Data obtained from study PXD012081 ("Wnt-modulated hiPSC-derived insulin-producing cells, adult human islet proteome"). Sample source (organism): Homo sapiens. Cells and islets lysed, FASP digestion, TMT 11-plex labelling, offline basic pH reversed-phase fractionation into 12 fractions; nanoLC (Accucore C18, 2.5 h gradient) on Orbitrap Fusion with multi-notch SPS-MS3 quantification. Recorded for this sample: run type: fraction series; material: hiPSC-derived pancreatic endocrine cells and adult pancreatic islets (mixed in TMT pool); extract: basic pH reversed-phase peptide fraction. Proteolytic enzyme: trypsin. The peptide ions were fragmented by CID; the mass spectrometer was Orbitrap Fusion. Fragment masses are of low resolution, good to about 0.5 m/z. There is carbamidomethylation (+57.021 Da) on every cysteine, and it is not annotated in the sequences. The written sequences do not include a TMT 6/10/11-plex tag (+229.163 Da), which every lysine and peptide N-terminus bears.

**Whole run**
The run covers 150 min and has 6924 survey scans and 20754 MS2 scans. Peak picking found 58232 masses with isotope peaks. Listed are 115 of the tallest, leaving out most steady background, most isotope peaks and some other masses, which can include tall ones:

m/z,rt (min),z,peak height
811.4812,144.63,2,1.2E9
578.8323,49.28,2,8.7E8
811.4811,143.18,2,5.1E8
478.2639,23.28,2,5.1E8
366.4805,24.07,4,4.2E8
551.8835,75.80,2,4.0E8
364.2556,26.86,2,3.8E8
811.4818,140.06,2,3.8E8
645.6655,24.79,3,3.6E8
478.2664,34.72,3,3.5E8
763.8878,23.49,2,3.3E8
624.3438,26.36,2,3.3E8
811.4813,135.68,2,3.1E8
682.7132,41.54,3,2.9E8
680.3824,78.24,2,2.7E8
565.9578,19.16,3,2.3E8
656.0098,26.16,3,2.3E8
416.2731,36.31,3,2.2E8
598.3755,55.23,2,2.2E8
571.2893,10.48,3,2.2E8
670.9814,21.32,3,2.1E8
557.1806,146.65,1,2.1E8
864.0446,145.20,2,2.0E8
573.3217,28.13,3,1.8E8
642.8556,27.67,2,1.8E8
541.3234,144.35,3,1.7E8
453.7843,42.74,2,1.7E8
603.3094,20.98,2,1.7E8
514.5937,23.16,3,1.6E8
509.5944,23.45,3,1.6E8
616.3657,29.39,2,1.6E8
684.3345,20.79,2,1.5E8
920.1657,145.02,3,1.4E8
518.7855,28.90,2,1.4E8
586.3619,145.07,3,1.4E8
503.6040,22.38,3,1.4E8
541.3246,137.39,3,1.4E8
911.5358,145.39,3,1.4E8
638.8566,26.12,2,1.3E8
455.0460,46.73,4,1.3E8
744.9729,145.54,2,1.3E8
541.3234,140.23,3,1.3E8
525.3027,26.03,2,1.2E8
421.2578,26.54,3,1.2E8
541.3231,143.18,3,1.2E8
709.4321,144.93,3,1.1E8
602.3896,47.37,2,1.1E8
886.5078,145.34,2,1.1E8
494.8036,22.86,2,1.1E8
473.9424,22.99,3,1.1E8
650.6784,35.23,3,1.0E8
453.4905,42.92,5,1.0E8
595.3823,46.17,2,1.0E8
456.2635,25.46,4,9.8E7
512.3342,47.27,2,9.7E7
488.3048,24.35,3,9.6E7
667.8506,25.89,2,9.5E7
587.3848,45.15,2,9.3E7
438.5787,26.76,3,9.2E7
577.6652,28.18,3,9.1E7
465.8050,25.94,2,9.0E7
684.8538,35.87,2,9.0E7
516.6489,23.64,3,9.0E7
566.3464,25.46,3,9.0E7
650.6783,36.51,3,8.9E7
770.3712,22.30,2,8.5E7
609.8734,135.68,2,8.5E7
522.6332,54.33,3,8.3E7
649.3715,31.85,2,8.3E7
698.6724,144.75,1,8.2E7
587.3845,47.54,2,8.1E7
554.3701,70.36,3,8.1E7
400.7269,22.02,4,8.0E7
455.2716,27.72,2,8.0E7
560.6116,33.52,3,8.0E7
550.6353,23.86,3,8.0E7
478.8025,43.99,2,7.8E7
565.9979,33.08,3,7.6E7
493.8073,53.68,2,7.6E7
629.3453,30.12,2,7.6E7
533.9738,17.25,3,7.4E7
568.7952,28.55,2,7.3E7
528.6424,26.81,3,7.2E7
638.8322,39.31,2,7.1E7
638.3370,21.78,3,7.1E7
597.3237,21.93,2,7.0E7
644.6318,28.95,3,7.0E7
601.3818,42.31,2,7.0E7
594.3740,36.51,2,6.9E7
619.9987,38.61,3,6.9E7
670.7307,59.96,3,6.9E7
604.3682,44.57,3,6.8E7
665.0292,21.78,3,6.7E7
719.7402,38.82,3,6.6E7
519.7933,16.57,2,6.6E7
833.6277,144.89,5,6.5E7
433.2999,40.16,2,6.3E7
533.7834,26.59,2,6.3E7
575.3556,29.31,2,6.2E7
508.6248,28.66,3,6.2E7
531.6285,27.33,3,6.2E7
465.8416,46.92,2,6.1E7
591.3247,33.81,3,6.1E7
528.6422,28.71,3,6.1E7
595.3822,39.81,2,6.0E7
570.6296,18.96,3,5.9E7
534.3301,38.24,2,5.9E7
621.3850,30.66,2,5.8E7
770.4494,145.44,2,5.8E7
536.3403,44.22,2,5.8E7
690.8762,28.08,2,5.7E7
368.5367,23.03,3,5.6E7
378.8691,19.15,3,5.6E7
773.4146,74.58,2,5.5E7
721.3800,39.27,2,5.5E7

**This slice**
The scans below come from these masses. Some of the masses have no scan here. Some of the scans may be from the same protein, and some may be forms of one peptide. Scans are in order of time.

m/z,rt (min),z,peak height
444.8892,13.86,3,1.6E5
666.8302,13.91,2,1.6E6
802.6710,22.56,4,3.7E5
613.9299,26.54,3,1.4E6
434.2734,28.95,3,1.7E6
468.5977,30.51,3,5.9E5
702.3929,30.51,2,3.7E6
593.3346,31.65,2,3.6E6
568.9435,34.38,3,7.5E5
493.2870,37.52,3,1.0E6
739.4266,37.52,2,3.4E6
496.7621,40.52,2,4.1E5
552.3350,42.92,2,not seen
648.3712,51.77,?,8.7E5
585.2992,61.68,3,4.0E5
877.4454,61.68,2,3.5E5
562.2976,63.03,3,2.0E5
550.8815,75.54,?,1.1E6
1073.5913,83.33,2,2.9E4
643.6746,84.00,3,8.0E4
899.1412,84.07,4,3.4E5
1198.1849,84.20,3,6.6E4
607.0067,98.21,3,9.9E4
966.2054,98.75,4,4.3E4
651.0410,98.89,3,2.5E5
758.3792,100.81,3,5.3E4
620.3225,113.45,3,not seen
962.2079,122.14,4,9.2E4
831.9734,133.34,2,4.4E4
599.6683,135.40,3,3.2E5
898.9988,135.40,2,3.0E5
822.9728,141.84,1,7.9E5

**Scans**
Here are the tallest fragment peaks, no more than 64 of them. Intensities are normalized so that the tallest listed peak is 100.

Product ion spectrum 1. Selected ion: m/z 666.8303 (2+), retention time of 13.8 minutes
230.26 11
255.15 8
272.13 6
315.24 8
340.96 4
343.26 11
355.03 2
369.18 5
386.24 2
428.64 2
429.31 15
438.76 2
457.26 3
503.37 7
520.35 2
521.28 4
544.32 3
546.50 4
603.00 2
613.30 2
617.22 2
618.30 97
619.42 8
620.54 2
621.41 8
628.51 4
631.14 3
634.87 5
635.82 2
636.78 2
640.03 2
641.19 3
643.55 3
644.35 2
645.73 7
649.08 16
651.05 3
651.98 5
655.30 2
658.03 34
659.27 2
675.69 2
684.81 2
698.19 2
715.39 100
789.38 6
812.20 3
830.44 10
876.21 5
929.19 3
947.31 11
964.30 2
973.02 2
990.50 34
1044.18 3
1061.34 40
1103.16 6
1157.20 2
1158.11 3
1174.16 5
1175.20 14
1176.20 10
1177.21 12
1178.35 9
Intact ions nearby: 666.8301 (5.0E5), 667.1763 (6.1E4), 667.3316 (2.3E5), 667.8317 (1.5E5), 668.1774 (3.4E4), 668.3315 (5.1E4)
Candidates: {"ICDGNSANPR": 0.99}
Interpreted peaks:
y7: 715.39
b3: 618.30
b8: 1061.34
y9: 990.50
prec-H2O 2+: 658.03
b7: 947.31
b1: 343.26
y8: 830.44
b3 13C: 619.42
y2-NH3: 255.15
a1: 315.24
b2: 503.37
y2: 272.13
b5: 789.38
b6: 876.21
y3-NH3: 369.18
y5: 544.32
y4: 457.26
y3: 386.24

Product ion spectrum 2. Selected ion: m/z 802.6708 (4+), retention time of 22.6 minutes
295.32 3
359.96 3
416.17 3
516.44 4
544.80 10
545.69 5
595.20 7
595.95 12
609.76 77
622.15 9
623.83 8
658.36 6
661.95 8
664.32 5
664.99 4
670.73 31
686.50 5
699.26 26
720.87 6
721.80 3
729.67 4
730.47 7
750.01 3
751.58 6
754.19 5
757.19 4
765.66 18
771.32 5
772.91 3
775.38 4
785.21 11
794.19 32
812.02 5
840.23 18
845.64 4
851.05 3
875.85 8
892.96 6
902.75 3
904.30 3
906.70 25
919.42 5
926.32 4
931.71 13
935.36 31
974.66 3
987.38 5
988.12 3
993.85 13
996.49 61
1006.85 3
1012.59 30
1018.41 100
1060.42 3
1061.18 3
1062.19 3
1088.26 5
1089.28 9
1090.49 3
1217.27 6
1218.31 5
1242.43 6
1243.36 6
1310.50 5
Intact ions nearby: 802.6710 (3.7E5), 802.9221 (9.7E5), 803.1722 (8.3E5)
Candidates: {"GESGNKGEPGSAGPQGPPGPSGEEGKR": 0.99}
Interpreted peaks:
b8 2+: 609.76
y19 2+: 996.49
b13 2+: 794.19
y11 2+: 670.73
b16 2+: 935.36
y12 2+: 699.26
b15 2+: 906.70
b12 2+: 765.66
y15 2+: 840.23
y25 3+: 931.71
b7 2+ or y8 2+: 544.80
y10 2+: 622.15
y21 2+: 1089.28
b10 2+: 686.50
b6 2+: 516.44
b2: 416.17

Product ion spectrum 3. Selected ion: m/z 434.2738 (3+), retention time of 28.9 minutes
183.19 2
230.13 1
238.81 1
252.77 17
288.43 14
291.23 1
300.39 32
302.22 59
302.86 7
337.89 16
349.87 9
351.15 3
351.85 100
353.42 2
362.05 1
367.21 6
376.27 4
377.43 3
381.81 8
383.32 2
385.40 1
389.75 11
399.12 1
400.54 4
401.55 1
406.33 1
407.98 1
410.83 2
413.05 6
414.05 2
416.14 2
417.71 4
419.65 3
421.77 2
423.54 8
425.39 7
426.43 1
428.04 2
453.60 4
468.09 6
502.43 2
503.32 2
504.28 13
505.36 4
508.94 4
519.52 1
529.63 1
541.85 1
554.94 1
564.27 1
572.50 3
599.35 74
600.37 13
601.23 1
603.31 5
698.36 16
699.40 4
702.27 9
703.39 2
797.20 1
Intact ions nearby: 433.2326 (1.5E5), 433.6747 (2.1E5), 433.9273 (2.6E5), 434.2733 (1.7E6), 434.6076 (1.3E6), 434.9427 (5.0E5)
Candidates: {"HHVVPITLR": 0.99}
Interpreted peaks:
b4 2+: 351.85
y5: 599.35
b3 2+: 302.22
y5 2+: 300.39
b2 2+: 252.77
y6: 698.36
y5 13C: 600.37
b2: 504.28
b4: 702.27
y6 2+: 349.87
b1: 367.21
b3: 603.31
b2 13C: 505.36
y6 13C: 699.40
y4: 502.43
b4 13C: 703.39

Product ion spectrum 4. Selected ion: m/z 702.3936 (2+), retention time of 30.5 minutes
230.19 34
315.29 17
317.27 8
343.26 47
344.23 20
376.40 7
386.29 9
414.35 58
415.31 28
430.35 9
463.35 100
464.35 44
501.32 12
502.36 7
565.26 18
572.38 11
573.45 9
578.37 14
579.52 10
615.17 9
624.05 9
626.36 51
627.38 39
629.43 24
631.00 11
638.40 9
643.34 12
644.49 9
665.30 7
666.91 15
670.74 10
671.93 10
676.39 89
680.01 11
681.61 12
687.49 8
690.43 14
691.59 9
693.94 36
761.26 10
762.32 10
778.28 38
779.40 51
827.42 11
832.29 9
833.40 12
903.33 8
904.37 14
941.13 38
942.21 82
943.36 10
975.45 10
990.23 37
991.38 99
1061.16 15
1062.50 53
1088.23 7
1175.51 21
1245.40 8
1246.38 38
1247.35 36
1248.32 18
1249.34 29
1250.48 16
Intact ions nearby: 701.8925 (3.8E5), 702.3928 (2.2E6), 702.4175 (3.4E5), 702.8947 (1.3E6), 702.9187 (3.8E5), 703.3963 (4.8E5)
Candidates: {"LAPDAEDSK": 0.99}
Interpreted peaks:
y2: 463.35
b2: 414.35
b4: 626.36
b1: 343.26
y5: 778.28
y7: 990.23
a1: 315.29
y4-NH3: 690.43
y3: 578.37
a2: 386.29
y1: 376.40

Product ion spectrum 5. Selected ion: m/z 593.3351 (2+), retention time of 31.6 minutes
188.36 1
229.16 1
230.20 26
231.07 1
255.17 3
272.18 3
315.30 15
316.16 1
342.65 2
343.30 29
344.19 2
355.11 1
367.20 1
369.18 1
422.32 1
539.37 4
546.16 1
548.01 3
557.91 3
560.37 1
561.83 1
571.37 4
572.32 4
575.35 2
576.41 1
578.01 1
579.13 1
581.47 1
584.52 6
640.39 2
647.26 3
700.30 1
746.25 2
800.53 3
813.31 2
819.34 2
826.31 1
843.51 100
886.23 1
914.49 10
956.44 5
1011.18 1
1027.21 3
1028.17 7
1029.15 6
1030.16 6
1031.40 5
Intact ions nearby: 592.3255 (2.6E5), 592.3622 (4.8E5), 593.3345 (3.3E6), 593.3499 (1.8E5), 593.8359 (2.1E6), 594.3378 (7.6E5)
Candidates: {"LPVTCNPR": 0.99}
Interpreted peaks:
y7: 843.51
b1: 343.30
a1: 315.30
b6: 914.49
prec-H2O 2+: 584.52
b3: 539.37
b5: 800.53
y5: 647.26
y2: 272.18
y2-NH3: 255.17
b4: 640.39

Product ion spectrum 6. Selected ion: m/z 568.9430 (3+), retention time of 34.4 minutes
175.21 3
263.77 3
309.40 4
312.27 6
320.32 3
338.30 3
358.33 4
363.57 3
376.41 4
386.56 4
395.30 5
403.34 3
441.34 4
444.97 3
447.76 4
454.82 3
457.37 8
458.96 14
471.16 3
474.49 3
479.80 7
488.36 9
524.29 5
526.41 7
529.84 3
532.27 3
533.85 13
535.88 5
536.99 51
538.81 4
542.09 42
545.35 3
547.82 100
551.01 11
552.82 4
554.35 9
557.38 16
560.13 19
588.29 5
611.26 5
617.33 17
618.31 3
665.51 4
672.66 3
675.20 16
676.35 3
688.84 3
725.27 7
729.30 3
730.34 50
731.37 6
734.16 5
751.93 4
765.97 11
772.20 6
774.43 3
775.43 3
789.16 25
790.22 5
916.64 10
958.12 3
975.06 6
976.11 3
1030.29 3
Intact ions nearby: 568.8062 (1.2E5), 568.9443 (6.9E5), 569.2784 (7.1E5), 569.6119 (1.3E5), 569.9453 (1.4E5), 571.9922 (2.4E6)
Candidates: {"QVCLWNSM(ox)EHR": 0.99}
Interpreted peaks:
b4: 730.34
y6: 789.16
b3: 617.33
y5: 675.20
b5 2+: 458.96
b10 2+: 765.97
b5: 916.64
y7 2+: 488.36
b2: 457.37
b4 13C: 731.37
y2: 312.27
y6 13C: 790.22
y4: 588.29
y6 2+: 395.30
b1: 358.33
y5 13C: 676.35
b3 13C: 618.31
y1: 175.21
y5 2+: 338.30

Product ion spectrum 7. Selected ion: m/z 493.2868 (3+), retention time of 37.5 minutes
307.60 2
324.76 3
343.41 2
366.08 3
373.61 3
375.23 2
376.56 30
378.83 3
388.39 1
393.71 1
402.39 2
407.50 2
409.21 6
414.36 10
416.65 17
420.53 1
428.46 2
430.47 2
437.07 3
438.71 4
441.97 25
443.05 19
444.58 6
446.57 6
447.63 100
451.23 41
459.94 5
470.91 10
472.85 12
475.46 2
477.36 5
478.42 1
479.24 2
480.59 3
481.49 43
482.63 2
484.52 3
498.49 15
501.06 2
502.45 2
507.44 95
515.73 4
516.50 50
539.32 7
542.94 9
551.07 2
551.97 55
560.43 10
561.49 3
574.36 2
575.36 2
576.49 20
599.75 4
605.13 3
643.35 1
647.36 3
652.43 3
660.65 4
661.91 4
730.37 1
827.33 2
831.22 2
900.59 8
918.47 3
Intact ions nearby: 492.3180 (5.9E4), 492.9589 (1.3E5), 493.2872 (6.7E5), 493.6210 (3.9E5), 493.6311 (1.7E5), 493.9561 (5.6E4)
Candidates: {"SMQPGTSLAK": 0.99}
Interpreted peaks:
y2: 447.63
b9 2+: 551.97
y1: 376.56
b3: 576.49
b6 2+: 416.65
y3: 560.43
b9-H2O 2+: 542.94
b7 2+: 459.94
y3 13C: 561.49

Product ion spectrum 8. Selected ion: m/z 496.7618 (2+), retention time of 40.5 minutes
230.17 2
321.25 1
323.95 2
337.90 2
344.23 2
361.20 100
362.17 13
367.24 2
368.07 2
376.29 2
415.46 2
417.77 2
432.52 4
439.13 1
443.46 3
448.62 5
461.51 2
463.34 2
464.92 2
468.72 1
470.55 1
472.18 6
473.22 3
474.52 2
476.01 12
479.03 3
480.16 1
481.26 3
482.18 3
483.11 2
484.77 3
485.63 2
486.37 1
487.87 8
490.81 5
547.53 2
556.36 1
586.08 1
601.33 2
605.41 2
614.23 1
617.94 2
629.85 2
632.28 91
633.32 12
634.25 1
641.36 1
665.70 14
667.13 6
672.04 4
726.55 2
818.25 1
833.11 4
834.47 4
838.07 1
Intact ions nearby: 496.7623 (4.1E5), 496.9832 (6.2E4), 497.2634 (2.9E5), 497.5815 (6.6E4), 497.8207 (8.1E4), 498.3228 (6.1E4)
Candidates: no peptide assigned

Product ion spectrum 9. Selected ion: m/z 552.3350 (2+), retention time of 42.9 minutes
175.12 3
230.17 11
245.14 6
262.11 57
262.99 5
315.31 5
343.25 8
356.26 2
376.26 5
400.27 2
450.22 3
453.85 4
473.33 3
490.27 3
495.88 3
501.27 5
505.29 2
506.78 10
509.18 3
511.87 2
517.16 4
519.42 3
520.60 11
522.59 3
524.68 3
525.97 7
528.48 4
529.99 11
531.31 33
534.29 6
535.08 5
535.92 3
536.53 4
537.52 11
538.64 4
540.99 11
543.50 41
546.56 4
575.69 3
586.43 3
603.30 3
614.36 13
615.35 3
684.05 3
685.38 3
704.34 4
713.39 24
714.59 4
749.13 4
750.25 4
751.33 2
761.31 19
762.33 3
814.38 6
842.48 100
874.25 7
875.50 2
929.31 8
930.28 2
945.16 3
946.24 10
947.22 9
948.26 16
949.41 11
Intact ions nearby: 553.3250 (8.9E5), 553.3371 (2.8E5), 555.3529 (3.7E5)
Candidates: {"LGTLVESR": 0.99}
Interpreted peaks:
b6: 842.48
y2: 262.11
prec-H2O 2+: 543.50
b5: 713.39
y7: 761.31
b4: 614.36
b1: 343.25
b3: 501.27
a1: 315.31
b5 13C: 714.59
y6: 704.34
y1: 175.12
y7 13C: 762.33
y4: 490.27
b4 13C: 615.35
y5: 603.30
a3: 473.33
b2: 400.27

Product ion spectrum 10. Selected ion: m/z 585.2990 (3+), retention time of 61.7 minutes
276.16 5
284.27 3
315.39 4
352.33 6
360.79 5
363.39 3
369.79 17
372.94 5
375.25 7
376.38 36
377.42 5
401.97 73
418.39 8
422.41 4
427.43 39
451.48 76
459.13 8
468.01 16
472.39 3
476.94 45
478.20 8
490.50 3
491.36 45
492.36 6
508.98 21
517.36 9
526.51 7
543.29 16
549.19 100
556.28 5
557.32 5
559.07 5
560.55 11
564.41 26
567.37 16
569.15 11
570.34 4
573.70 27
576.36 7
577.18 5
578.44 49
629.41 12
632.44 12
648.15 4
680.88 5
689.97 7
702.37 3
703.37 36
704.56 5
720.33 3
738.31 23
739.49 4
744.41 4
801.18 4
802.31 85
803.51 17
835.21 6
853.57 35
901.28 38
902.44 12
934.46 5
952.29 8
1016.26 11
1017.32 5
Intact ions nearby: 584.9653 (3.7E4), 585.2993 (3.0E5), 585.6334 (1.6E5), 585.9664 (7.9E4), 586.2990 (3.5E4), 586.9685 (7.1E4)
Candidates: {"NDPFVVDCSDK": 0.99}
Interpreted peaks:
b5: 802.31
b6 2+: 451.48
b5 2+: 401.97
y3: 578.44
y2: 491.36
y6 2+: 476.94
y5 2+: 427.43
b6: 901.28
b4: 703.37
y1: 376.38
y5: 853.57
y4: 738.31
b7 2+: 508.98
y4 2+: 369.79
y6-H2O 2+: 468.01
b6 13C: 902.44
b9 2+: 632.44
y7-H2O 2+: 517.36
y5-H2O 2+: 418.39
y6: 952.29
b2: 459.13
y7 2+: 526.51
b10 2+: 689.97
y2 13C: 492.36
y1 13C: 377.42
b3: 556.28
b4 13C: 704.56
y4 13C: 739.49
y4-H2O: 720.33

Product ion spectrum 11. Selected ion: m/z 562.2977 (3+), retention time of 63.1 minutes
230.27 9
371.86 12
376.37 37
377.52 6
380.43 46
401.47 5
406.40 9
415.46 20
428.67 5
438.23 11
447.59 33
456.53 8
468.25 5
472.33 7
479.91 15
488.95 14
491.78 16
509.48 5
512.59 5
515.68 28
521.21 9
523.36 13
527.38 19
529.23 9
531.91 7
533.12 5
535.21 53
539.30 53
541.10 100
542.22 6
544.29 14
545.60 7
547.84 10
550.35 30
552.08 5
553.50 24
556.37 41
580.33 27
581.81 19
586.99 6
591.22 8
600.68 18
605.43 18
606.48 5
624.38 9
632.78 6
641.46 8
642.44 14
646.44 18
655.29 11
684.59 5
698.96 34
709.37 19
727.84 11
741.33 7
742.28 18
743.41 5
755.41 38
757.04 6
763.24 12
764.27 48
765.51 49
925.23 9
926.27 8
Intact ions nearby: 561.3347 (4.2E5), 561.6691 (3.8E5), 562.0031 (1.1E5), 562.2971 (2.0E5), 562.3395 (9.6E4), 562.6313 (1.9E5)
Candidates: {"LFDHSM(ox)EGFK": 0.99}
Interpreted peaks:
y7 2+: 541.10
prec-H2O 3+: 556.37
y1: 376.37
y3: 580.33
b7 2+: 553.50
b5 2+: 415.46
y4: 709.37
b8 2+: 581.81
b9-H2O 2+: 646.44
b3: 605.43
b4: 742.28
b6-H2O 2+: 479.91
b6 2+: 488.95
b7-H2O 2+: 544.29
y2: 523.36
b4 2+: 371.86
b9 2+: 655.29
b5-H2O 2+: 406.40
y1 13C: 377.52
b3 13C: 606.48
y5 2+: 428.67
b4 13C: 743.41

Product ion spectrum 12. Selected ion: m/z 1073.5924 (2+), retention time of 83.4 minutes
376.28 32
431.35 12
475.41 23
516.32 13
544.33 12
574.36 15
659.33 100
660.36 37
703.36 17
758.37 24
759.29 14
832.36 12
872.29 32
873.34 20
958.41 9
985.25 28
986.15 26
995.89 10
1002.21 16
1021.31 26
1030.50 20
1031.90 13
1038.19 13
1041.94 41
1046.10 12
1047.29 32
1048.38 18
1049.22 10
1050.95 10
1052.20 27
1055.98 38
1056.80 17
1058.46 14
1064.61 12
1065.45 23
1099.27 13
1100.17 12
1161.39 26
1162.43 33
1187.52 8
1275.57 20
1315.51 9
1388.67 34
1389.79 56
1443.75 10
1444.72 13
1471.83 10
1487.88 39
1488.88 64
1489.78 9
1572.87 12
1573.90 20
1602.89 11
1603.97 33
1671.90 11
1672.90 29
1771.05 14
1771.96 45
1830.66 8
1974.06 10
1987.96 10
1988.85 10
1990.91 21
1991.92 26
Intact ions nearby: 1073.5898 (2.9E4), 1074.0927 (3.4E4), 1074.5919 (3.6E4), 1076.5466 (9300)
Candidates: {"SNIDVNINSQEEVVK": 0.99}
Interpreted peaks:
b4: 659.33
y11: 1487.88
b4 13C: 660.36
y10: 1388.67
y1: 376.28
y7: 1047.29
b6: 872.29
b7: 985.25
y8: 1161.39
b5: 758.37
y2: 475.41
b6 13C: 873.34
y7-NH3: 1030.50
y7 13C: 1048.38
y4: 703.36
y3: 574.36
b5 13C: 759.29
b14: 1771.05
a3: 516.32
b12: 1572.87
b2: 431.35
b3: 544.33
prec-H2O 2+: 1064.61
y5: 832.36
y12: 1602.89
b13: 1671.90
b11: 1443.75

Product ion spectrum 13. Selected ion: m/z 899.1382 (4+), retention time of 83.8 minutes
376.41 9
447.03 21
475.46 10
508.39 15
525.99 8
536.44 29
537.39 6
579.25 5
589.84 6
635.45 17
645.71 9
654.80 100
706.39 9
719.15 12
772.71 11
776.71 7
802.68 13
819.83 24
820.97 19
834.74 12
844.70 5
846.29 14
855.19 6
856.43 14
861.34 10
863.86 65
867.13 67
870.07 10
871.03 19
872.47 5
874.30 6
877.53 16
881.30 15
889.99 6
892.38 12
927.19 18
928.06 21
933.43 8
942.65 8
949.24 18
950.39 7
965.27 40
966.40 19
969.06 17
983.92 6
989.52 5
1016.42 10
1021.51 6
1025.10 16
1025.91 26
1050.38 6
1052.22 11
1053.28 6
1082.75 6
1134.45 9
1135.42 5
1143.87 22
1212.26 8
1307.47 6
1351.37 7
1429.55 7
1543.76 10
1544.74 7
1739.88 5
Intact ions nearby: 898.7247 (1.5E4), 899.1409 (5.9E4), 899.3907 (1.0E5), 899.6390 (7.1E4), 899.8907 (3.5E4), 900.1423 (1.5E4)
Candidates: {"DYPTCVSCGCNPVGSASDEPCTGPCVCK selected as M+1": 0.60, "DYPTCVSCGCN(deam)PVGSASDEPCTGPCVCK": 0.20}
Deamidation and a 13C precursor both add about 1 Da.
Interpreted peaks for the first candidate:
y9 2+: 654.80
b6: 965.27
y2: 536.44
y17 2+: 1025.91
y12 2+: 819.83
b19 2+: 1143.87
y5 2+: 447.03
b6 13C: 966.40
b16-H2O 2+: 969.06
y3: 635.45
b2: 508.39
y10 2+: 719.15
y5: 892.38
b11: 1543.76
y6 2+: 475.46
b4: 706.39
y1: 376.41
b19-H2O 2+: 1134.45
y7 2+: 525.99
b15 2+: 942.65
b15-H2O 2+: 933.43
b10: 1429.55
b23 2+: 1351.37
b11 13C: 1544.74
y11 2+: 776.71
y2 13C: 537.39
b17 2+: 1021.51
y18 2+: 1082.75
y9: 1307.47
b13: 1739.88

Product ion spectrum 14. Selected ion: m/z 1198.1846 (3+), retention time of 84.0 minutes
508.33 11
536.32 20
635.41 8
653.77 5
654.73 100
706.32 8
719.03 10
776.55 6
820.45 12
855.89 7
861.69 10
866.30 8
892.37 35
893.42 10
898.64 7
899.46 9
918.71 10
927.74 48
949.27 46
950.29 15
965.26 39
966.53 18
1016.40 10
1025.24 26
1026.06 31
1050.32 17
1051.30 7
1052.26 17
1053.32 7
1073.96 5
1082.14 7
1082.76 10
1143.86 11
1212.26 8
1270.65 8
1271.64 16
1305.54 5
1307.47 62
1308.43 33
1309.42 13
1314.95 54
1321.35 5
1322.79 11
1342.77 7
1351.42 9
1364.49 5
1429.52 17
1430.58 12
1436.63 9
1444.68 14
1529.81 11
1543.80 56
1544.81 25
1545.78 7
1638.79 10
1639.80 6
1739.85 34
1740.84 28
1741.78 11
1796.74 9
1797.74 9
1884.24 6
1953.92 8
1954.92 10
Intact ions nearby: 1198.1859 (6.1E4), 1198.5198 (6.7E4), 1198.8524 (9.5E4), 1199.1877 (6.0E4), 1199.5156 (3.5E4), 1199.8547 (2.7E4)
Candidates: {"DYPTCVSCGCNPVGSASDEPCTGPCVCK": 0.99}
Interpreted peaks:
y9 2+: 654.73
y9: 1307.47
y22 2+: 1314.95
y15 2+: 927.74
y6: 949.27
b6: 965.26
y5: 892.37
b13: 1739.85
y9 13C: 1308.43
b13 13C: 1740.84
y17 2+: 1025.24
y2: 536.32
b7: 1052.26
b10: 1429.52
y7: 1050.32
y6 13C: 950.29
b10 13C: 1430.58
b19 2+: 1143.86
b22 2+: 1322.79
b2: 508.33
y17-H2O 2+: 1016.40
b16: 1954.92
y12: 1638.79
y5 13C: 893.42
y18 2+: 1082.76
y10 2+: 719.03
b23 2+: 1351.42
y10: 1436.63
y14 or b14: 1796.74
b4: 706.32
b8: 1212.26
b5: 866.30
y3: 635.41
y7 13C: 1051.30
b7 13C: 1053.32
y12 13C: 1639.80
y11 2+: 776.55
y22-H2O 2+: 1305.54
y23 2+: 1364.49

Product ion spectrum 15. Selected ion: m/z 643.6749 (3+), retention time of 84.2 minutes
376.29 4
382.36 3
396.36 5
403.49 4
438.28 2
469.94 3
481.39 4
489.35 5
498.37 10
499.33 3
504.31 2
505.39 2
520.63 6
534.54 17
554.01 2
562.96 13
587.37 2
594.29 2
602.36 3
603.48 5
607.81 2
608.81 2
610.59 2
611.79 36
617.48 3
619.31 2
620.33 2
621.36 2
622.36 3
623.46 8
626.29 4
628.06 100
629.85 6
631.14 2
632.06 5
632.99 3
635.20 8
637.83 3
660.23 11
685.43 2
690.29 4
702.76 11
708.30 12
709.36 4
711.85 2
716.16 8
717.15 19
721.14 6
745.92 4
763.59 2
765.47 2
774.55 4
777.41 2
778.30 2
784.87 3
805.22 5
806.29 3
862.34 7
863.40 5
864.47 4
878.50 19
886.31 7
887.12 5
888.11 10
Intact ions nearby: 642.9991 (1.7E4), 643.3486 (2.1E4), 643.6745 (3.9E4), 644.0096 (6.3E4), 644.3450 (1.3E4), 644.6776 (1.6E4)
Candidates: {"FREEFEGPPLPPER": 0.99}
Interpreted peaks:
b8 2+: 611.79
b6 2+: 534.54
b7 2+: 562.96
y6: 708.30
b9 2+: 660.23
y4: 498.37
b10 2+: 716.16
y8: 862.34
y8 13C: 863.40
y6 13C: 709.36
y4 13C: 499.33

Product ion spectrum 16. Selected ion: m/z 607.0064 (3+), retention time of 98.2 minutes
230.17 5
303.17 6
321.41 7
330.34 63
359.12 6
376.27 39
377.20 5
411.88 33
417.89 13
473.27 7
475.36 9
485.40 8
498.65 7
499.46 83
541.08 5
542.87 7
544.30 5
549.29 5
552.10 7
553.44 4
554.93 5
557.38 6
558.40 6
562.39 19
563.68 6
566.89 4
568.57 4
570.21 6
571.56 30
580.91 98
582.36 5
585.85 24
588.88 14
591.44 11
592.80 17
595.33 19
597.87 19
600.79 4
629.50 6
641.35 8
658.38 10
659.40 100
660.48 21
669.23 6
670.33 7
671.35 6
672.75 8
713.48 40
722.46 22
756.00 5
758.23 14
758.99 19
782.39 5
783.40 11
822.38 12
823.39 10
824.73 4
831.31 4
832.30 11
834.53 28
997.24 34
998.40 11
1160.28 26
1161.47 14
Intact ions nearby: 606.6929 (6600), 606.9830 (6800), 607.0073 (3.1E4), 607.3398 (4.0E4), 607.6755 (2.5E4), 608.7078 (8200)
Candidates: {"NYVEVYYPSVK": 0.99}
Interpreted peaks:
y4: 659.40
b7 2+: 580.91
b6 2+: 499.46
y4 2+: 330.34
b10-H2O 2+: 713.48
y1: 376.27
y5 2+: 411.88
b5: 834.53
b10 2+: 722.46
y4 13C: 660.48
y3: 562.39
b5 2+: 417.89
y5: 822.38
y2: 475.36
b9 2+: 672.75
y4-H2O: 641.35
y7 2+: 542.87
b8 2+: 629.50
y3-H2O: 544.30
y1 13C: 377.20

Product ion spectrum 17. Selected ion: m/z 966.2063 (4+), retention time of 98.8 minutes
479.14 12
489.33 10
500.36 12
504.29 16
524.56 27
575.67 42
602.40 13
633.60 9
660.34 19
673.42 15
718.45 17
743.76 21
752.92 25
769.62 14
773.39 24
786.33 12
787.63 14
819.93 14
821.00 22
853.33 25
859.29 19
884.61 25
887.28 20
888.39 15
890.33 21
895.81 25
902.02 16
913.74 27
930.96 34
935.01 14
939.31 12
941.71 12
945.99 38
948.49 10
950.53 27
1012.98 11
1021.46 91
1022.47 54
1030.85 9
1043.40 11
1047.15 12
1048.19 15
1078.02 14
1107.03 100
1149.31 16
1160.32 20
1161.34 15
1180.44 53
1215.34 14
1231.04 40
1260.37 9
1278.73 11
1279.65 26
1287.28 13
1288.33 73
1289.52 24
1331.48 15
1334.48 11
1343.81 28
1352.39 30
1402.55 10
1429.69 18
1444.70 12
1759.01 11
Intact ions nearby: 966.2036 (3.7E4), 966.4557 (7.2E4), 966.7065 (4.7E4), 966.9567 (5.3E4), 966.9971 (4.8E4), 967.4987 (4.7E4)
Candidates: {"GGGVCINCLQNTM(ox)GINCETCIDGYYRPHK": 0.99}
Interpreted peaks:
y16 2+: 1107.03
y14 2+: 1021.46
b10: 1288.33
y17 2+: 1180.44
y7 2+: 575.67
y18 2+: 1231.04
b6: 773.39
b10 13C: 1289.52
b7: 887.28
b9: 1160.32
b5: 660.34
b15-H2O 2+: 902.02
y7: 1149.31
b17 2+: 1048.19
b9 13C: 1161.34
y11 2+: 819.93
y15 2+: 1078.02
b4: 500.36
y21 3+: 939.31
b11: 1402.55

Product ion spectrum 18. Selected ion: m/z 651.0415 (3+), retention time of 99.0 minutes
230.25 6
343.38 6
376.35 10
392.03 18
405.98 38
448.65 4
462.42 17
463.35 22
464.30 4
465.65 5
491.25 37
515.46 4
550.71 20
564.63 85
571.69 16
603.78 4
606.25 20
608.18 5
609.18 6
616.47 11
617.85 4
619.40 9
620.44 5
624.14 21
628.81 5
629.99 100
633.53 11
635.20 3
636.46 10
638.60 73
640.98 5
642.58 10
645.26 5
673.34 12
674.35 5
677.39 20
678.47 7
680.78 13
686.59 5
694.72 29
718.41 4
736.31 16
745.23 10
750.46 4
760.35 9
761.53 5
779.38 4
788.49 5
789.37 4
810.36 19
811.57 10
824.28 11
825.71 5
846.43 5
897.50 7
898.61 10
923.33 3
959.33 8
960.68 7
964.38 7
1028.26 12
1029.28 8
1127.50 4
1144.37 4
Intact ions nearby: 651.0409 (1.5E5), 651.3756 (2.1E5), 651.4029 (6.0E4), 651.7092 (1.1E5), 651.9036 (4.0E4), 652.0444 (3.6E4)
Candidates: {"TLATGHLGFM(ox)ITSK": 0.99}
Interpreted peaks:
b9 2+: 564.63
b6 2+: 405.98
b8 2+: 491.25
b11 2+: 694.72
y2: 463.35
y4: 677.39
b6: 810.36
b7 2+: 462.42
y8 2+: 571.69
b5: 673.34
b4: 616.47
y5: 824.28
y1: 376.35
b12 2+ or y12-H2O 2+: 745.23
y4 13C: 678.47
b13 2+: 788.49
b5 13C: 674.35
b9: 1127.50
y2 13C: 464.30
b7: 923.33

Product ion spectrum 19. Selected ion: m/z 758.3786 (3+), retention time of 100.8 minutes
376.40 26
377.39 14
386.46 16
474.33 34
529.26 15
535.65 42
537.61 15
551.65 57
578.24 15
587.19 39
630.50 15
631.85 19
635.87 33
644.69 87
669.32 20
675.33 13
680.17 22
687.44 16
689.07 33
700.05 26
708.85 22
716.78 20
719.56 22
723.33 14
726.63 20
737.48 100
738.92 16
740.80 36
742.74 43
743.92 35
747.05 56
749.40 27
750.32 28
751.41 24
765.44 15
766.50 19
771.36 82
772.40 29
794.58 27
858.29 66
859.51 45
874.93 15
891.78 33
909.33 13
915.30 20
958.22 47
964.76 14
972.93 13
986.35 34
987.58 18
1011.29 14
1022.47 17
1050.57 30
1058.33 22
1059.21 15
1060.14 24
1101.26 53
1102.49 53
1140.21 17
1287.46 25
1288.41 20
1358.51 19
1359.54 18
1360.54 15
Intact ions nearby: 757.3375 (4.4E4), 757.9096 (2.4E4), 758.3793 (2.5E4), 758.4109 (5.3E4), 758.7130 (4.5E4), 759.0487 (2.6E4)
Candidates: {"AIDGTNNWWQSPSIQNGR": 0.99}
Interpreted peaks:
b9 2+: 644.69
y7: 771.36
y8: 858.29
b11-H2O 2+: 742.74
y5: 587.19
y9: 986.35
y7 13C: 772.40
b9: 1287.46
y11 2+: 680.17
b9 13C: 1288.41
b5-H2O: 669.32
b7: 915.30
y11: 1358.51
y11 13C: 1359.54
b3: 529.26

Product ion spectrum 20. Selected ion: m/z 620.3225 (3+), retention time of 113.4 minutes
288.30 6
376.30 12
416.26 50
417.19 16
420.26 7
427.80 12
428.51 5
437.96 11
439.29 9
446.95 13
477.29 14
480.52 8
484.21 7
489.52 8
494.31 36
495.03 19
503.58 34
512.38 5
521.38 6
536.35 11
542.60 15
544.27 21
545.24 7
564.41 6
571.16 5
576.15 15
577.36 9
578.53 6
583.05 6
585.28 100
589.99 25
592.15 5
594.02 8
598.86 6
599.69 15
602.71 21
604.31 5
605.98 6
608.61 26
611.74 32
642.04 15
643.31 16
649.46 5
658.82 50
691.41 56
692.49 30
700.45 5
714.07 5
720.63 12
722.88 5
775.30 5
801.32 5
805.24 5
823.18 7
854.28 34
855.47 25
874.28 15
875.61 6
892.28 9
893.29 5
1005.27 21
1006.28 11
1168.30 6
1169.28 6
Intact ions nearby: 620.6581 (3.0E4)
Candidates: {"M(ox)VTLDSIYFQPGSR": 0.99}
Interpreted peaks:
y10 2+ or b8 2+: 585.28
y6: 691.41
b9 2+: 658.82
y4: 416.26
b7-H2O 2+: 494.31
b7 2+: 503.58
y7: 854.28
y5: 544.27
y4 13C: 417.19
y11 2+: 642.04
b6 2+: 446.95
y7 2+: 427.80
b6: 892.28
y5 13C: 545.24
y8 2+: 484.21
b5: 805.24
b9-H2O 2+: 649.46
b6 13C: 893.29

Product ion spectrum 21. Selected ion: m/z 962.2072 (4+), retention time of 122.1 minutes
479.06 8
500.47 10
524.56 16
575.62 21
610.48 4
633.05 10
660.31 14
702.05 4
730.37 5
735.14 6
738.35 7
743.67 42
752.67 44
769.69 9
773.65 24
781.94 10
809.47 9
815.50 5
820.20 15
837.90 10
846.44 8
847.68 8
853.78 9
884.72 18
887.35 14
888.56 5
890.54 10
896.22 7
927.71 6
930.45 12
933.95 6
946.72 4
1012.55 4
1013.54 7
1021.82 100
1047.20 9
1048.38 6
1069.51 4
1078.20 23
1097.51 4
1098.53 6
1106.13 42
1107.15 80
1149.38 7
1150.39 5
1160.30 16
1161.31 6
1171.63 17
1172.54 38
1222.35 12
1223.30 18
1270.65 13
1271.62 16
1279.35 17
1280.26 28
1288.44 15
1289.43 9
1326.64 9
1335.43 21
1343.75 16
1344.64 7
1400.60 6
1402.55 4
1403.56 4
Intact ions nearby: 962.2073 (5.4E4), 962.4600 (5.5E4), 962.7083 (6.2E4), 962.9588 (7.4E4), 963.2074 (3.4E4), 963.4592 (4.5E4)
Compared with scan 17, the neutral mass is about 16.00 Da lighter. Shared peaks include that scan's b5, b7, b9, b10, b11, y14 2+ and y15 2+. Moved by the same mass, divided by the ion's charge: that scan's y17 2+ to 1172.54.
Candidates: {"GGGVCINCLQNTMGINCETCIDGYYRPHK": 0.99}
Interpreted peaks:
y14 2+: 1021.82
y16 2+: 1106.13
y17 2+: 1172.54
y15 2+: 1078.20
y19 2+: 1279.35
y20 2+: 1343.75
b9: 1160.30
b10: 1288.44
b7: 887.35
b5: 660.31
y19-H2O 2+ or b10-H2O: 1270.65
y18 2+: 1222.35
y8 2+: 633.05
y17 3+: 781.94
b8: 1047.20
b10 13C: 1289.43
b14 2+: 846.44
y20 3+: 896.22
b9 13C: 1161.31
b8 13C: 1048.38
y18 3+: 815.50
y14-H2O 2+: 1012.55
b11: 1402.55
b11 13C: 1403.56
y16-H2O 2+: 1097.51
y3: 610.48

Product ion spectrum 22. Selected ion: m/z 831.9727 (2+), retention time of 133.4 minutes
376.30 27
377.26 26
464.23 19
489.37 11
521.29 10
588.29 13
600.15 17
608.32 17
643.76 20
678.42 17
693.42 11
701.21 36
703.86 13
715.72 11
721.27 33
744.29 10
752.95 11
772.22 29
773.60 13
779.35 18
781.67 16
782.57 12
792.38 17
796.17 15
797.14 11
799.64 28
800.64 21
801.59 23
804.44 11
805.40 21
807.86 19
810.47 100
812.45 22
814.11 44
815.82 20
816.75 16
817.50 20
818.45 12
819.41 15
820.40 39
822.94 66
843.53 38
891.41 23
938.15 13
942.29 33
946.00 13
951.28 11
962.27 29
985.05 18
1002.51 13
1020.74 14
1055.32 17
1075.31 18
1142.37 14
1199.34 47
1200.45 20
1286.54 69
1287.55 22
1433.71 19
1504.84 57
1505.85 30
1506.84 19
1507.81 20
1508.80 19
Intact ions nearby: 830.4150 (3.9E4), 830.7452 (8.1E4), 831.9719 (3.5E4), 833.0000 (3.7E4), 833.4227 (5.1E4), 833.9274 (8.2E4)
Candidates: {"FSGSLVAALSATGPR": 0.99}
Interpreted peaks:
y14: 1286.54
prec-H2O 2+: 822.94
y13: 1199.34
b6: 820.40
y9: 843.53
y7: 701.21
y10: 942.29
b5: 721.27
y8: 772.22
b8: 962.27
b7: 891.41
y14 13C: 1287.55
y14 2+: 643.76
y13 13C: 1200.45
b2: 464.23
b9: 1075.31
b4: 608.32
y11: 1055.32
y13 2+: 600.15
a6: 792.38
y12: 1142.37
y6: 588.29
b3: 521.29

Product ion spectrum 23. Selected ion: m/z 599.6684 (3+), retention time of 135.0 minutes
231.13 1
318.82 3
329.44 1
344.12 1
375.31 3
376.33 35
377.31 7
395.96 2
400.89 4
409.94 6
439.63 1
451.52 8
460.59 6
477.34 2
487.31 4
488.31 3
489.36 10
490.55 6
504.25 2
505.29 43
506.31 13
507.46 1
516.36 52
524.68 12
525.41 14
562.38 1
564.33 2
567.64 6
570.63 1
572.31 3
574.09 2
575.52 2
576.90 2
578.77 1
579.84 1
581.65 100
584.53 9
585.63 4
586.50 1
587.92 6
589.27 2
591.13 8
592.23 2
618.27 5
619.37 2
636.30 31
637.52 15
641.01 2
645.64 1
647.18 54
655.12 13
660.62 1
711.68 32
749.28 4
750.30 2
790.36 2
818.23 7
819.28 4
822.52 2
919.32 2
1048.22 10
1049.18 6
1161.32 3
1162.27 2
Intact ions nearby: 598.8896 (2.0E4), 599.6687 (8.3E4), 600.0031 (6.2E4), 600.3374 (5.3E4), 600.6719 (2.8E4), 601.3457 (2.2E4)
Candidates: {"LQM(ox)SITEIMEK": 0.99}
Interpreted peaks:
b8 2+: 581.65
b9 2+: 647.18
y2: 505.29
y1: 376.33
b10 2+: 711.68
y3: 636.30
y2 13C: 506.31
y9-H2O 2+ or y9-NH3 2+: 655.12
b7 2+: 524.68
b7: 1048.22
b6-H2O 2+: 451.52
b5: 818.23
y1 13C: 377.31
b7 13C: 1049.18
b5 2+: 409.94
b5-H2O 2+: 400.89
y2-H2O: 487.31
b5 13C: 819.28
y4: 749.28
y4 2+: 375.31
y3 2+: 318.82
b8-H2O 2+: 572.31
y4 13C: 750.30

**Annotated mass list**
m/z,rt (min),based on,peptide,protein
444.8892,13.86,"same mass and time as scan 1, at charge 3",ICDGNSANPR,LAMA1
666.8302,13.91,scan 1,ICDGNSANPR,LAMA1
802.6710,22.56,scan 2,GESGNKGEPGSAGPQGPPGPSGEEGKR,COL1A2
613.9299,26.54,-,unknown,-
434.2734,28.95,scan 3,HHVVPITLR,FREM2
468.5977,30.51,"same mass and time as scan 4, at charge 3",LAPDAEDSK,LAMA1
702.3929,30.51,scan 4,LAPDAEDSK,LAMA1
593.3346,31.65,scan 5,LPVTCNPR,FREM2
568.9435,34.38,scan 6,QVCLWNSM(ox)EHR,EML4
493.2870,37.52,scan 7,SMQPGTSLAK,TRMT10C
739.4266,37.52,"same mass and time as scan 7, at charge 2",SMQPGTSLAK,TRMT10C
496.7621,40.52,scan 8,unknown,-
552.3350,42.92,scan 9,LGTLVESR,LAMA1
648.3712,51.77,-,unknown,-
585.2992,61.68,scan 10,NDPFVVDCSDK,ARID1A
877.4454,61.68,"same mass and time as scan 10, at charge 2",NDPFVVDCSDK,ARID1A
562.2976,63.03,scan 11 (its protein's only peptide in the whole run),LFDHSM(ox)EGFK,PCSK5 (rests on one peptide)
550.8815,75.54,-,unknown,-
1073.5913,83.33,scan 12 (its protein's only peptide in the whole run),SNIDVNINSQEEVVK,EPB41L5 (rests on one peptide)
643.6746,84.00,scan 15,FREEFEGPPLPPER,BEND3
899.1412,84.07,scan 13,DYPTCVSCGCNPVGSASDEPCTGPCVCK selected as M+1 (uncertain),"LAMA1, if the peptide is right"
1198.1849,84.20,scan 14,DYPTCVSCGCNPVGSASDEPCTGPCVCK,LAMA1
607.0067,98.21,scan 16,NYVEVYYPSVK,BEND3
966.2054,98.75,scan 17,GGGVCINCLQNTM(ox)GINCETCIDGYYRPHK,LAMA1
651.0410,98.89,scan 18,TLATGHLGFM(ox)ITSK,FREM2
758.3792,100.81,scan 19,AIDGTNNWWQSPSIQNGR,LAMA1
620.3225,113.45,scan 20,M(ox)VTLDSIYFQPGSR,FREM2
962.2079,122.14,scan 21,GGGVCINCLQNTMGINCETCIDGYYRPHK,LAMA1
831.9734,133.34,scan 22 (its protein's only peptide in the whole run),FSGSLVAALSATGPR,TMEM175 (rests on one peptide)
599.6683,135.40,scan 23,LQM(ox)SITEIMEK,LAMA1
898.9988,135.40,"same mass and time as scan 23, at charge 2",LQM(ox)SITEIMEK,LAMA1
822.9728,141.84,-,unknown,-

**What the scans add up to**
- Scans 1, 4, 9, 14, 17, 19, 21 and 23: 7 peptides of Laminin subunit alpha-1 (LAMA1, P25391). These scans cover residues 68-77, 85-102, 357-385, 447-474, 1664-1674, 2609-2616 and 2681-2689 of its 3075 residues. Scan 13 may belong here too.
- Scans 3, 5, 18 and 20: 4 peptides of FRAS1-related extracellular matrix protein 2 (FREM2, Q5SZK8). These scans cover residues 922-930, 1669-1682, 2464-2477 and 2828-2835 of its 3169 residues.
- Scans 15 and 16: 2 peptides of BEN domain-containing protein 3 (BEND3, Q5T5X7). These scans cover residues 309-319 and 680-693 of its 828 residues.